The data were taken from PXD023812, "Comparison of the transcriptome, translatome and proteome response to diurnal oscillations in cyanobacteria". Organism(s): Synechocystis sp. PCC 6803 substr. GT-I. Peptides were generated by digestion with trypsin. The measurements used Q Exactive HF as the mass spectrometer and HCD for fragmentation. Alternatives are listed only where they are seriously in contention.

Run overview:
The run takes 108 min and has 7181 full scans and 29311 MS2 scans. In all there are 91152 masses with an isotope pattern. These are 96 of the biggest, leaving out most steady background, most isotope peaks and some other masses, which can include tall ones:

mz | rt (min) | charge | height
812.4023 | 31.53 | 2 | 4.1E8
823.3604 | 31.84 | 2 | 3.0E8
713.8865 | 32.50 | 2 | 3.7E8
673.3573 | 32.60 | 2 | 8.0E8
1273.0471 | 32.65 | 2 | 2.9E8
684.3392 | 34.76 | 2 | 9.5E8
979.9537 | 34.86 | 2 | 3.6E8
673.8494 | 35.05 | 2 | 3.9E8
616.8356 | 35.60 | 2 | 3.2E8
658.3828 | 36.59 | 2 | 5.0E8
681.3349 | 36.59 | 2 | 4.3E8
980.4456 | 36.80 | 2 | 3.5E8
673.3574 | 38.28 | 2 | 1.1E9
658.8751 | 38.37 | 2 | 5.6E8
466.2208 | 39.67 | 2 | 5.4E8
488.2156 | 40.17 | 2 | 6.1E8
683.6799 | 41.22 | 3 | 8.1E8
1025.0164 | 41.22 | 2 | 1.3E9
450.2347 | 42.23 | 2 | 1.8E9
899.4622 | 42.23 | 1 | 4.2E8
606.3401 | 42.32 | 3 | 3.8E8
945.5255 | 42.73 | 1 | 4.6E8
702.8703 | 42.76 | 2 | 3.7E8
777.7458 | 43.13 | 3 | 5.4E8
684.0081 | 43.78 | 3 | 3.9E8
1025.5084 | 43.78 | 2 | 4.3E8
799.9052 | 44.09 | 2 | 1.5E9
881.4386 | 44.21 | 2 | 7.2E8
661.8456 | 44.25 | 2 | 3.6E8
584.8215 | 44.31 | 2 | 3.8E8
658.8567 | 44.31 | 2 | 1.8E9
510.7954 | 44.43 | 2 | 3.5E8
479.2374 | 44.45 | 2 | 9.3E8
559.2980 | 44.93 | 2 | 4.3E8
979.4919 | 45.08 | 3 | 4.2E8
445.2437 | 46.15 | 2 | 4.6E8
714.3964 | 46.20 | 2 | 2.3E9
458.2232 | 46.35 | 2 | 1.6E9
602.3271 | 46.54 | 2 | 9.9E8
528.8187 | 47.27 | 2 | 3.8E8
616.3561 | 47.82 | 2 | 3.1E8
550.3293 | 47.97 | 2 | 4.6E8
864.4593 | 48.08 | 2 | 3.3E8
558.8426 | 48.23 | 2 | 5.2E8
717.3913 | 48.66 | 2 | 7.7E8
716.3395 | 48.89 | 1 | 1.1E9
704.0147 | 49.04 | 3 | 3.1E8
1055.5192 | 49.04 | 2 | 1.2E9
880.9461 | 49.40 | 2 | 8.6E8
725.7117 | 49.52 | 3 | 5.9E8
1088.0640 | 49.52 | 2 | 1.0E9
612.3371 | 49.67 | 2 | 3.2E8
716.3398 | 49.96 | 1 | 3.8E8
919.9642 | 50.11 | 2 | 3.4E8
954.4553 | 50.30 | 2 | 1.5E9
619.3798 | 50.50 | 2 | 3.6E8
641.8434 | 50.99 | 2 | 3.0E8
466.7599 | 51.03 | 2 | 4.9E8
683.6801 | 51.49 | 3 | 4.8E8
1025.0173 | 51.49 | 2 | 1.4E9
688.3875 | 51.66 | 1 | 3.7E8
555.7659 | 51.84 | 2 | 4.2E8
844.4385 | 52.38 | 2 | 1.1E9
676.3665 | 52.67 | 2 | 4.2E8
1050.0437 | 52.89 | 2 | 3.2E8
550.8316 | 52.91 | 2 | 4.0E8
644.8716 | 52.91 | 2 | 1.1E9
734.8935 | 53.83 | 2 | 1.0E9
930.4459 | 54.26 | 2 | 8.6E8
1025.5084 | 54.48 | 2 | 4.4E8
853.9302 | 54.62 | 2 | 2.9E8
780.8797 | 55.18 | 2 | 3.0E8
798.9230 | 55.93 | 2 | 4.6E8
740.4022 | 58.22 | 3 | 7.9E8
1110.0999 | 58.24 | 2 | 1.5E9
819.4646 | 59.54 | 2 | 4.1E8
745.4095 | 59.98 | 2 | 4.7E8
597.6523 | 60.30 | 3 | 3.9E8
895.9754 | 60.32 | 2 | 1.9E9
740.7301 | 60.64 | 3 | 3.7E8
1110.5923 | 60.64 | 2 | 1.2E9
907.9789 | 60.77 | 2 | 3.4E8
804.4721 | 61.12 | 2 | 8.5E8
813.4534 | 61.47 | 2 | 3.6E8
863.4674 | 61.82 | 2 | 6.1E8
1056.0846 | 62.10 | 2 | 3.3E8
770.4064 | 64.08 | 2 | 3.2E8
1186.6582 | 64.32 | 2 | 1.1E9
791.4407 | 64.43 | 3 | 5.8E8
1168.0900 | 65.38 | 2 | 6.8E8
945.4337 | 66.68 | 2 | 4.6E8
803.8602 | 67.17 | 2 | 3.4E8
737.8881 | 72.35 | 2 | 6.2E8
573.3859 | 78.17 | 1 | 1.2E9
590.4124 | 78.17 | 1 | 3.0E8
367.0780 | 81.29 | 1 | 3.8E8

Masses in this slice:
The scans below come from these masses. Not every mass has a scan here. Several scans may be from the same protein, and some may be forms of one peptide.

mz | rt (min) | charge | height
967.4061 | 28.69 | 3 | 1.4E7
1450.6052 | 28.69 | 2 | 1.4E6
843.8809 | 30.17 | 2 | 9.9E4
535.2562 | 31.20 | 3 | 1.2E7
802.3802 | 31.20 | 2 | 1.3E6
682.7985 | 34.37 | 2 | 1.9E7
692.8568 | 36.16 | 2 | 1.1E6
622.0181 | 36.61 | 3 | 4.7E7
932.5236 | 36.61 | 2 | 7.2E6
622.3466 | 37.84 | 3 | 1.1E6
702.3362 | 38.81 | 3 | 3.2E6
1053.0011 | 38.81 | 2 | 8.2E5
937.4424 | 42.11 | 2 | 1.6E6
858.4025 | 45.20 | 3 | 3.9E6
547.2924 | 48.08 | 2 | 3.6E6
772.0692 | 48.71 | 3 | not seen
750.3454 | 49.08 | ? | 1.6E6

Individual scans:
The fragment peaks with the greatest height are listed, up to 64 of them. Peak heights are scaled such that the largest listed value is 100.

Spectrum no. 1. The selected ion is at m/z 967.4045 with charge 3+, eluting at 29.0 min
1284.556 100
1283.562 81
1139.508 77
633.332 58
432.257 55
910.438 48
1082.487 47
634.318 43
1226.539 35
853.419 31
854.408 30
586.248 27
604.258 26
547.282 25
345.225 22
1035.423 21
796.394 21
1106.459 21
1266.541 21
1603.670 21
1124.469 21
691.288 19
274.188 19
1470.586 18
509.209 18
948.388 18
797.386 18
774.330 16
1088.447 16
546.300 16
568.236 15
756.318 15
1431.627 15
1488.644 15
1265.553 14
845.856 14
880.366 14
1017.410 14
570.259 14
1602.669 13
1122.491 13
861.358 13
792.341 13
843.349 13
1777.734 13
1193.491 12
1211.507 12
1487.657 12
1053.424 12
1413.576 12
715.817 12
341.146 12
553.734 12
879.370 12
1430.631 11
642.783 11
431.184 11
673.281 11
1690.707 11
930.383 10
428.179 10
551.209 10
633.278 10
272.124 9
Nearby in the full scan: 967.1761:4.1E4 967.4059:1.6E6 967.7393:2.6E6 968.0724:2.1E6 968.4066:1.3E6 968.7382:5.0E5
Match: SPSSSSASTSSSASSN(deam)GFGSGN(deam)GGGYSNSAVR
Reliability: good, 95%
Other possibilities: none close
Assigned peaks:
b3 272.124
y2 274.188
b4-H2O 341.146
y3 345.225
b5-H2O 428.179
y4 432.257
y5 546.300
y12 2+ 570.259
b7-H2O 586.248
b7 604.258
y14-H2O 2+ 633.278
y6 633.332
b8-H2O 673.281
b8 691.288
y15 2+ 715.817
b9-H2O 774.330
b9 792.341
y7 796.394
y8 853.419
b10-H2O 861.358
b10 879.370
y19-NH3 2+ 880.366
y9 910.438
b11-H2O 948.388
b12-H2O 1035.423
b12 1053.424
y11 1082.487
b13-H2O 1106.459
y12-NH3 1122.491
b13 1124.469
y12 1139.508
b14-H2O 1193.491
b14 1211.507
y13 1226.539
y14-H2O 1265.553
y14-NH3 1266.541
y14 1283.562
y14 isotope 1284.556
y15 1430.631
y15 isotope 1431.627
b17 1470.586
y16 1487.657
y17 1602.669
y17 isotope 1603.670

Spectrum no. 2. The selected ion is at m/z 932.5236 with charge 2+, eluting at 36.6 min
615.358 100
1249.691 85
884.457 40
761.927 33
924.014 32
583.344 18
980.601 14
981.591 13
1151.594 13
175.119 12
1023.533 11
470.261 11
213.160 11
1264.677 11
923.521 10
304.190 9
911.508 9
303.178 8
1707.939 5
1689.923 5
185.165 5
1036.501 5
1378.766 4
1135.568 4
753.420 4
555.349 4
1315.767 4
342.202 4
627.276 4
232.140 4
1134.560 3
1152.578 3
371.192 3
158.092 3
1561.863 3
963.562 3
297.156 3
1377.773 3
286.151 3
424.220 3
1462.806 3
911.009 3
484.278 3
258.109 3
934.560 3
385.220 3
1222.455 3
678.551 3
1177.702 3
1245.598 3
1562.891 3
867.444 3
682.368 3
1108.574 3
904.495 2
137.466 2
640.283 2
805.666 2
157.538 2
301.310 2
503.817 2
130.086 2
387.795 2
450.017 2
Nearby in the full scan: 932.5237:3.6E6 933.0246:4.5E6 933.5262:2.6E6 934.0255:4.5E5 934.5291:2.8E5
Match: VLEQIIQRPGDNVVAGR
Reliability: firm, 99%
Other possibilities: none close
Assigned peaks:
y1-NH3 158.092
y1 175.119
a2 185.165
b2 213.160
y2 232.140
internal EQ 258.109
y3-NH3 286.151
y3 303.178
b3 342.202
internal LEQ 371.192
y4-NH3 385.220
b4 470.261
internal LEQI 484.278
a5 555.349
b5 583.344
y6 615.358
b12 2+ 682.368
y14-NH3 2+ 753.420
y14 2+ 761.927
y9 884.457
parent-H2O 2+ 923.521
parent-NH3 2+ 924.014
b8-NH3 963.562
y10-NH3 1023.533
y11-NH3 1151.594
b11 1249.691
y12-NH3 1264.677
b13 1462.806
b14 1561.863
b16 1689.923

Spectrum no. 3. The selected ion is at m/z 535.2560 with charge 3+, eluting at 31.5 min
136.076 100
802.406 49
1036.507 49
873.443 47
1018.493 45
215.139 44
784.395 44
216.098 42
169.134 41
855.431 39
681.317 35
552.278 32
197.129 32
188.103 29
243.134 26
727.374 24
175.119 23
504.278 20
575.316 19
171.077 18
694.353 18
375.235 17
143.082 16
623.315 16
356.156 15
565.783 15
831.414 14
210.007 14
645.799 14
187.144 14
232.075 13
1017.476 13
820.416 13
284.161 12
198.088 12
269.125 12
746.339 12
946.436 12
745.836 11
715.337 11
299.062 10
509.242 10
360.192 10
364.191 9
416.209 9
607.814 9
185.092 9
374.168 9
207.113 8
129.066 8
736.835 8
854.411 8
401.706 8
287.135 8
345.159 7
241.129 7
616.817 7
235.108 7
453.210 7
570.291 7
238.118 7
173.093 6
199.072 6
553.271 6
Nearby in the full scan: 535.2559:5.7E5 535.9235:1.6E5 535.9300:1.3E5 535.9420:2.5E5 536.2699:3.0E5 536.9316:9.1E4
Match: LEAC(cam)LADHAGEYVR
Reliability: firm, 99%
Other possibilities: none close
Assigned peaks:
immonium Y 136.076
y1 175.119
a2 215.139
b2 243.134
internal AC(cam)L 345.159
y7 2+ 416.209
y9 2+ 509.242
y10 2+ 565.783
y5 623.315
y11 2+ 645.799
y12 2+ 681.317
y6 694.353
y13-H2O 2+ 736.835
y13 2+ 745.836
y13 2+ isotope 746.339
y7 831.414
y8 946.436
y9 1017.476

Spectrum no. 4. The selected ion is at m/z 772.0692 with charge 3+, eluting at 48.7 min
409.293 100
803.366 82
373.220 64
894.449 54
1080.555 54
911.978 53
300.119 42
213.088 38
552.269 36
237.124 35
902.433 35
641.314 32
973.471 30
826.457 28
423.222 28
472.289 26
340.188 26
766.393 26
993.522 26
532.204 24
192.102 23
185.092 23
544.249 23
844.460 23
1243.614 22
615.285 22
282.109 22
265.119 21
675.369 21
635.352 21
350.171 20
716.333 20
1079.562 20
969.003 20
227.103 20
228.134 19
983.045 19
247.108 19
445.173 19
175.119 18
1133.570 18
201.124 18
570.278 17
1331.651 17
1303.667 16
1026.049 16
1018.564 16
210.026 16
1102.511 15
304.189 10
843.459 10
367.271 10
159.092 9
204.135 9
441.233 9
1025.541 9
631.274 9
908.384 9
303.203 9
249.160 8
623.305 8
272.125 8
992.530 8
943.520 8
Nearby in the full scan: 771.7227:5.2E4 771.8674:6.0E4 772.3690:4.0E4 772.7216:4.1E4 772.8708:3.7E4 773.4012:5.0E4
Match: YTINPAITHGISEEIGSVEVGK
Reliability: good, 90%
Other possibilities: none close
Assigned peaks:
y2 204.135
a2 237.124
b2-H2O 247.108
b2 265.119
y3 303.203
y7 675.369
parent-NH3 3+ 766.393
y18 2+ 911.978
y19 2+ 969.003
b9-H2O 993.522
y20 2+ 1025.541
y20 2+ isotope 1026.049
y11 1133.570
y13 1303.667

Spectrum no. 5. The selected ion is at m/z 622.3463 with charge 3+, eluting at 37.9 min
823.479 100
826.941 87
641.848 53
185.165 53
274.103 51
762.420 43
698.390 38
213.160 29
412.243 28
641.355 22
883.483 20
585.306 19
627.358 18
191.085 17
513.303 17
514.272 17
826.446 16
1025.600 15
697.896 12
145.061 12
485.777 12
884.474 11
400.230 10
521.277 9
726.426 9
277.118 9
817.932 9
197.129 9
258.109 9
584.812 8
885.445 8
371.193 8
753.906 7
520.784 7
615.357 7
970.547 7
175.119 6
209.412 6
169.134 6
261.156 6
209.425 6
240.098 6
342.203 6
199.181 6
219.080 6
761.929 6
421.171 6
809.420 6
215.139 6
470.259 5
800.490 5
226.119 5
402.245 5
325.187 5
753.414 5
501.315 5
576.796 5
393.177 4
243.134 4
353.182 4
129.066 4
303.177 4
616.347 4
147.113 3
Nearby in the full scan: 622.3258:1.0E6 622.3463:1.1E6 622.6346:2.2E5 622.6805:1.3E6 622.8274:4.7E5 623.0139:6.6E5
Relative to scan 2, the neutral mass is about 0.98 Da heavier. The peaks in common include scan 2's b2, b3, b4, y1 and y3. Shifted by that mass, divided by the ion's charge: that scan's y6 to 616.347, y9 to 885.445, y14 2+ to 762.420.
Match: VLEQIIQRPGDN(deam)VVAGR
Reliability: fair, 80%
Other possibilities: VLEQIIQ(deam)RPGDNVVAGR [speculative, 15%]
Too few site-determining ions to place the modification firmly.
Assigned peaks (first sequence):
internal AG 129.066
y1 175.119
a2 185.165
b2 213.160
internal LE-CO 215.139
internal EQ-H2O 240.098
internal LE 243.134
internal EQ 258.109
y3 303.177
b3 342.203
internal LEQ-H2O 353.182
internal LEQ 371.193
y4 402.245
b4 470.259
y5 501.315
y10 2+ 521.277
y11-NH3 2+ 576.796
y11 2+ 585.306
y6 616.347
y12 2+ 641.848
y13 2+ 698.390
y14-H2O 2+ 753.414
y14-NH3 2+ 753.906
y14 2+ 762.420
y15-H2O 2+ 817.932
y15 2+ 826.941
y16 2+ 883.483
y9 885.445

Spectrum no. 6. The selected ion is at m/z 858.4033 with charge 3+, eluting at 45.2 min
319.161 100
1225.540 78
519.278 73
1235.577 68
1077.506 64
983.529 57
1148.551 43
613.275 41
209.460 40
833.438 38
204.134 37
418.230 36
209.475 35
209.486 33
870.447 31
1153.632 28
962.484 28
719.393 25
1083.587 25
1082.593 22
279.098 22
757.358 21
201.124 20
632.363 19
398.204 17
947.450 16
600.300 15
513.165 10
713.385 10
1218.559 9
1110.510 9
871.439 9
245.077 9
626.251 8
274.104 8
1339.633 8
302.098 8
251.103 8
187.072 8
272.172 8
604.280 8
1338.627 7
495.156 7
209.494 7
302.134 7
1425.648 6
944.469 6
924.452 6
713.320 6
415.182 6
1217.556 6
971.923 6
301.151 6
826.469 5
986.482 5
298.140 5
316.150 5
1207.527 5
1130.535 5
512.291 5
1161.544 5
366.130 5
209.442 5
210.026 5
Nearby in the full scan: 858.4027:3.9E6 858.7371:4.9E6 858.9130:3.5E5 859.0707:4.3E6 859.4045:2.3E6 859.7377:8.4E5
Match: YDSM(ox)LGKLDADISADENSITVN(deam)GK
Reliability: firm, 99%
Other possibilities: none close
Assigned peaks:
internal DA 187.072
internal IS 201.124
y2 204.134
internal DE 245.077
a2 251.103
internal SAD 274.104
b2 279.098
internal DIS-H2O 298.140
y3-H2O 301.151
internal DAD 302.098
y3-NH3 302.134
internal DIS 316.150
y3 319.161
b3 366.130
internal LDAD 415.182
y4 418.230
b4-H2O 495.156
b4 513.165
y5 519.278
b11 2+ 613.275
b5 626.251
y6 632.363
y7 719.393
y8 833.438
b8 924.452
y9-H2O 944.469
y9 962.484
y10 1077.506
b10 1110.510
y11-H2O 1130.535
y11 1148.551
b11-CH4SO 1161.544
b11-H2O 1207.527
y12-H2O 1217.556
y12-NH3 1218.559
b11 1225.540
y12 1235.577
b12 1338.627
b12 isotope 1339.633
b13 1425.648

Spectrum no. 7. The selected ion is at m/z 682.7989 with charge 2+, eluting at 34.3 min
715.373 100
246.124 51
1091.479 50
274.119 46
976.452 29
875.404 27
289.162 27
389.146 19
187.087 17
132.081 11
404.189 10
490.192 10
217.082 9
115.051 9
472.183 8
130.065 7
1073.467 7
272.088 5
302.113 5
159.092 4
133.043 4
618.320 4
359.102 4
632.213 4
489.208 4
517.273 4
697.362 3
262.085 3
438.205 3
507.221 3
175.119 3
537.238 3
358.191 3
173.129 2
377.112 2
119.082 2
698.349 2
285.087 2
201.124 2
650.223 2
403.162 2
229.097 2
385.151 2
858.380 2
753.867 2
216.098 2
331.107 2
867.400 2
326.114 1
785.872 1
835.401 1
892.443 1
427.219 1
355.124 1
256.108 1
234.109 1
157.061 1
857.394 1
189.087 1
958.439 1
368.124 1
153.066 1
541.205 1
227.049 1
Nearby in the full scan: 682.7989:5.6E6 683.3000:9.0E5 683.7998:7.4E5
Match: SWDTC(cam)PTIDGGR
Reliability: firm, 99%
Other possibilities: none close
Assigned peaks:
internal GG 115.051
immonium C(cam) 133.043
immonium W 159.092
y1 175.119
internal DT-CO 189.087
internal DT 217.082
a2 246.124
b2-H2O 256.108
internal TC(cam) 262.085
b2 274.119
y3 289.162
internal WD 302.113
y7 2+ 358.191
internal DTC(cam)-H2O 359.102
internal DTC(cam) 377.112
internal WDT-H2O 385.151
b3 389.146
internal WDT 403.162
y4 404.189
internal PTID 427.219
y8 2+ 438.205
b4-H2O 472.183
b4 490.192
y5 517.273
y10-H2O 2+ 537.238
y6 618.320
b5-H2O 632.213
b5 650.223
y7-H2O 697.362
y7-NH3 698.349
y7 715.373
y8-H2O 857.394
y8-NH3 858.380
y8 875.404
y9-H2O 958.439
y9 976.452
y10-H2O 1073.467
y10 1091.479

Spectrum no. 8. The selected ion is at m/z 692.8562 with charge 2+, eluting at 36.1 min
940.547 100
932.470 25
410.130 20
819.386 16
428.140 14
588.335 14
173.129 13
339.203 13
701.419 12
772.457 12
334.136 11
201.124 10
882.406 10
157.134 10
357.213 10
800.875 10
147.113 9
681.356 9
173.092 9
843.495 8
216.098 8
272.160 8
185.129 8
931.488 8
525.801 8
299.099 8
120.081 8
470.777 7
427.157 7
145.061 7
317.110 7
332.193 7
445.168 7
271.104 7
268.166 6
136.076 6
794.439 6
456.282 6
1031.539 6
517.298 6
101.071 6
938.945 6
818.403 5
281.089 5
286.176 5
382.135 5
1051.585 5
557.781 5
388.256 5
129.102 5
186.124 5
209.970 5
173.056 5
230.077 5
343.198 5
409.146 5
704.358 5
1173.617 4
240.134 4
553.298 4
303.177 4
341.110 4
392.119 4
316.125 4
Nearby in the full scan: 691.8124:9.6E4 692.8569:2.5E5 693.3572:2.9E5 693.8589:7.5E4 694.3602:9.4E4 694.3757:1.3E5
Match: GN(deam)GSQPAALAEQIK
Reliability: firm, 98%
Other possibilities: none close
Assigned peaks:
immonium Q 101.071
y1-H2O 129.102
a2 145.061
y1 147.113
internal AL-CO 157.134
b2 173.056
internal AL 185.129
internal SQ 216.098
b3 230.077
internal PAA 240.134
b4-H2O 299.099
b4 317.110
y3 388.256
b5-H2O 427.157
b5-NH3 428.140
b5 445.168
y9 2+ 470.777
y4 517.298
y10-H2O 2+ 525.801
internal PAALAE 553.298
y5 588.335
y6 701.419
y7 772.457
y8 843.495
y9 940.547
y10-NH3 1051.585

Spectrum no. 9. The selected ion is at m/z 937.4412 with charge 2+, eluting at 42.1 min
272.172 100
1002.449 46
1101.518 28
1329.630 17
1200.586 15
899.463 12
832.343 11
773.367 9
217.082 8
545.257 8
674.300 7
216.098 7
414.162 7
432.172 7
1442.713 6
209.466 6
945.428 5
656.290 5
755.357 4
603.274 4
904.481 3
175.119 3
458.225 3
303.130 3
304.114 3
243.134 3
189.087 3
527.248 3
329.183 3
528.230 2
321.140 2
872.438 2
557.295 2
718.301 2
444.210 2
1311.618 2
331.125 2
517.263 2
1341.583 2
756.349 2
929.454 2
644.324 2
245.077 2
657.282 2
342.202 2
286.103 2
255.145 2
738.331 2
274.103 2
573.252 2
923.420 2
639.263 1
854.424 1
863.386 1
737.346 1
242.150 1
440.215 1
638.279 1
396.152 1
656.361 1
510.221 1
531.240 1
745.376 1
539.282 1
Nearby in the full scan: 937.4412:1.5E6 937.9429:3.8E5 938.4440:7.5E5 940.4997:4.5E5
Match: TDSQLEVVGINDTS(fo)DPR
Reliability: tentative, 55%
Other possibilities: TDSQLEVVGINDT(fo)SDPR [speculative, 35%]
Too few site-determining ions to place the modification firmly.
Assigned peaks (first sequence):
y1 175.119
a2 189.087
internal SQ 216.098
b2 217.082
internal QL 242.150
internal LE 243.134
y2-NH3 255.145
y2 272.172
b3-H2O 286.103
b3 304.114
internal SQL 329.183
internal DSQ 331.125
internal LEV 342.202
b4-H2O 414.162
b4 432.172
internal DSQL 444.210
internal SQLE 458.225
a5 517.263
b5-H2O 527.248
b5-NH3 528.230
b5 545.257
y5 603.274
b6-H2O 656.290
b6 674.300
y6 718.301
a7 745.376
b7-H2O 755.357
b7 773.367
y7 832.343
b8-H2O 854.424
b8 872.438
b9 929.454
y8 945.428
y9 1002.449
y10 1101.518
y11 1200.586
y12-H2O 1311.618
y12 1329.630
y13 1442.713

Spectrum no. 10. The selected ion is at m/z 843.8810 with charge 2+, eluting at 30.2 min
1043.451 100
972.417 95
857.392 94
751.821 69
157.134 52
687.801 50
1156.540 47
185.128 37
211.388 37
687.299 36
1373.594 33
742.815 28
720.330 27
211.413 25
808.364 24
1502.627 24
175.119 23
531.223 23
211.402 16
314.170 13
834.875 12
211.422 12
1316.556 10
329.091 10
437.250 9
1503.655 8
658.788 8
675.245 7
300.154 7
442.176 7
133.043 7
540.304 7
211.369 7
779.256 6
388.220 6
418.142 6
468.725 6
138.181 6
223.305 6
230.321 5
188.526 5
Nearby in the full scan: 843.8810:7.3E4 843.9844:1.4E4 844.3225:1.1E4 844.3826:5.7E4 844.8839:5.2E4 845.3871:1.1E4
Match: ALEGC(cam)LADHN(-nh3)GEYVR
Reliability: fair, 70%
Other possibilities: another sequence or form [speculative, 30%]
Assigned peaks:
immonium C(cam) 133.043
a2 157.134
y1 175.119
b2 185.128
internal LEG 300.154
b3 314.170
y3 437.250
b5 531.223
y11 2+ 658.788
y12 2+ 687.299
y12 2+ isotope 687.801
y6 720.330
y13-H2O 2+ 742.815
y13 2+ 751.821
y14 2+ 808.364
parent-H2O 2+ 834.875
y7 857.392
y8 972.417
y9 1043.451
y10 1156.540
y11 1316.556
y12 1373.594
y13 1502.627

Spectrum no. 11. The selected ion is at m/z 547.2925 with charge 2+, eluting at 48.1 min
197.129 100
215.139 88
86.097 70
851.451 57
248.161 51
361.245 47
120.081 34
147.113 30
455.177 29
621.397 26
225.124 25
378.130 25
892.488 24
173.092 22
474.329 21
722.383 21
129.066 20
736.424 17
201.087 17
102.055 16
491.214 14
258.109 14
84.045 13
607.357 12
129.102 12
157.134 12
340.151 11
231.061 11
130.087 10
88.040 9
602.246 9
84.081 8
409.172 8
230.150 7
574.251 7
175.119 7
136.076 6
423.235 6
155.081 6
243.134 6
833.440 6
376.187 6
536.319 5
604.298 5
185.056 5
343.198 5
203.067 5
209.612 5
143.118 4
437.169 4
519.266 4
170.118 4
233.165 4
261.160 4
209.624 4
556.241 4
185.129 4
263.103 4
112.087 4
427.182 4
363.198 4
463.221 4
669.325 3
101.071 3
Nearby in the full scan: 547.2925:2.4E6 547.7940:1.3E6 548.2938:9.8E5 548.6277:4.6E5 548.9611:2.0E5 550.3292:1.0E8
Match: EIDDFILTK
Reliability: firm, 99%
Other possibilities: none close
Assigned peaks:
immonium E-H2O 84.045
immonium K-NH3 84.081
immonium L/I 86.097
immonium D 88.040
a1 102.055
immonium F 120.081
y1-H2O 129.102
y1-NH3 130.087
y1 147.113
internal DD-CO 203.067
a2 215.139
b2-H2O 225.124
y2-H2O 230.150
internal DD 231.061
internal FI-CO 233.165
b2 243.134
y2 248.161
internal FI 261.160
internal DF 263.103
b3-H2O 340.151
y3 361.245
internal DFI 376.187
internal DDF 378.130
b4-H2O 455.177
y4 474.329
internal IDDF 491.214
b5-H2O 602.246
y5 621.397
y6 736.424
y7-H2O 833.440
y7 851.451
Probably mixed in: AEGLDAIFTR (2+, m/z 546.79): y1 175.119, b2 201.087, b3 258.109, y3 423.235, y4 536.319, y5 607.357, y6 722.383, y8 892.488

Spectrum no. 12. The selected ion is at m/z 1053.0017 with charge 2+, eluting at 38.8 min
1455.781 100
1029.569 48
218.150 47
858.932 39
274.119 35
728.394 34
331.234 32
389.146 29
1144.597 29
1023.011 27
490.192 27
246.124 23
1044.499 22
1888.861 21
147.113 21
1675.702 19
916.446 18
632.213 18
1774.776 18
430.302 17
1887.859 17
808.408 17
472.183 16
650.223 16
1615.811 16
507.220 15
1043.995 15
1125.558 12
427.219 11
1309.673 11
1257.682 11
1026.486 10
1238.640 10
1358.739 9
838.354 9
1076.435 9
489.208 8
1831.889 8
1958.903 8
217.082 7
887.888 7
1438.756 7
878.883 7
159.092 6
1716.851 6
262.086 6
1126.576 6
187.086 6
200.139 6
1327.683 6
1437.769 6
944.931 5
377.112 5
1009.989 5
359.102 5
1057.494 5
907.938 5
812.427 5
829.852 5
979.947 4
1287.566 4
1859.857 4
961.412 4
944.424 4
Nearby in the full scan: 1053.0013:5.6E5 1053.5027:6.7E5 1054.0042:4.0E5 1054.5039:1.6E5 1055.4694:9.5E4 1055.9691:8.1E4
Relative to scan 7, the neutral mass is about 740.41 Da heavier. The peaks in common include that scan's b2, b3, b4 and b5. Moved by the same mass: that scan's y3 to 1029.569 (y10 here), y4 to 1144.597 (y11 here), y5 to 1257.682 (y12 here), y6 to 1358.739 (y13 here), y7 to 1455.781 (y14 here).
Match: SWDTC(cam)PTIDGGREAEVLAK
Reliability: firm, 99%
Other possibilities: none close
Assigned peaks:
y1 147.113
immonium W 159.092
y2-H2O 200.139
internal DT 217.082
y2 218.150
a2 246.124
internal TC(cam) 262.086
b2 274.119
y3 331.234
internal DTC(cam)-H2O 359.102
internal DTC(cam) 377.112
b3 389.146
internal PTID 427.219
y4 430.302
b4-H2O 472.183
b4 490.192
b5-H2O 632.213
b5 650.223
y14 2+ 728.394
y15 2+ 808.408
b15 2+ 838.354
y16 2+ 858.932
b16-H2O 2+ 878.883
b16 2+ 887.888
y17-NH3 2+ 907.938
y17 2+ 916.446
b17 2+ 944.424
b17 2+ isotope 944.931
b8 961.412
b18 2+ 979.947
y10 1029.569
parent-H2O 2+ 1043.995
parent-H2O 2+ isotope 1044.499
b9 1076.435
y11-H2O 1126.576
y11 1144.597
y12 1257.682
y13 1358.739
y14-H2O 1437.769
y14-NH3 1438.756
y14 1455.781
y15 1615.811
b15 1675.702
y16 1716.851
b16 1774.776
y17 1831.889
a17 1859.857
b17 1887.859
b17 isotope 1888.861
b18 1958.903

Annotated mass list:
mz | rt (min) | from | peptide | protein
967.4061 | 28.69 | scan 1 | SPSSSSASTSSSASSN(deam)GFGSGN(deam)GGGYSNSAVR | ccmM
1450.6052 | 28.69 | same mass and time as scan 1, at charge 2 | SPSSSSASTSSSASSN(deam)GFGSGN(deam)GGGYSNSAVR | ccmM
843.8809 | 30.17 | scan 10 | ALEGC(cam)LADHN(-nh3)GEYVR (uncertain) | ccmM, if the peptide is right
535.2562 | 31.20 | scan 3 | LEAC(cam)LADHAGEYVR | ccmM
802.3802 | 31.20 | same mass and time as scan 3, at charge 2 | LEAC(cam)LADHAGEYVR | ccmM
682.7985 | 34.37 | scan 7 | SWDTC(cam)PTIDGGR | ccmM
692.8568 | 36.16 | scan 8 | GN(deam)GSQPAALAEQIK | ureC
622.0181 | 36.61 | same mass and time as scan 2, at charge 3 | VLEQIIQRPGDNVVAGR | ccmM
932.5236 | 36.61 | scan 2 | VLEQIIQRPGDNVVAGR | ccmM
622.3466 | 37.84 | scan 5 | VLEQIIQRPGDN(deam)VVAGR (site uncertain) | ccmM
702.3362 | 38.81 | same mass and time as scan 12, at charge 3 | SWDTC(cam)PTIDGGREAEVLAK | ccmM
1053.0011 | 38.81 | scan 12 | SWDTC(cam)PTIDGGREAEVLAK | ccmM
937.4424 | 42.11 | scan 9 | TDSQLEVVGINDTS(fo)DPR (site uncertain) | gap2
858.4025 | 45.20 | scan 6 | YDSM(ox)LGKLDADISADENSITVN(deam)GK | gap2
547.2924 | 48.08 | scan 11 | EIDDFILTK | Slr0912 protein (Q55376)
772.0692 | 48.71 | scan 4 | YTINPAITHGISEEIGSVEVGK | ureC
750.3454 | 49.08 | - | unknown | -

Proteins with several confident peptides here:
- Scans 1, 2, 3, 5, 7 and 12: 5 peptides of Carboxysome assembly protein CcmM (ccmM, P72758). These scans cover residues 510-542 and 554-602 of its 687 residues. Scan 10 may belong here too.
- Scans 4 and 8: 2 peptides of Urease subunit alpha (ureC, P73061). These scans cover residues 199-212 and 409-430 of its 569 residues.
- Scans 6 and 9: 2 peptides of Glyceraldehyde-3-phosphate dehydrogenase 2 (gap2, P80505). These scans cover residues 24-40 and 48-71 of its 337 residues.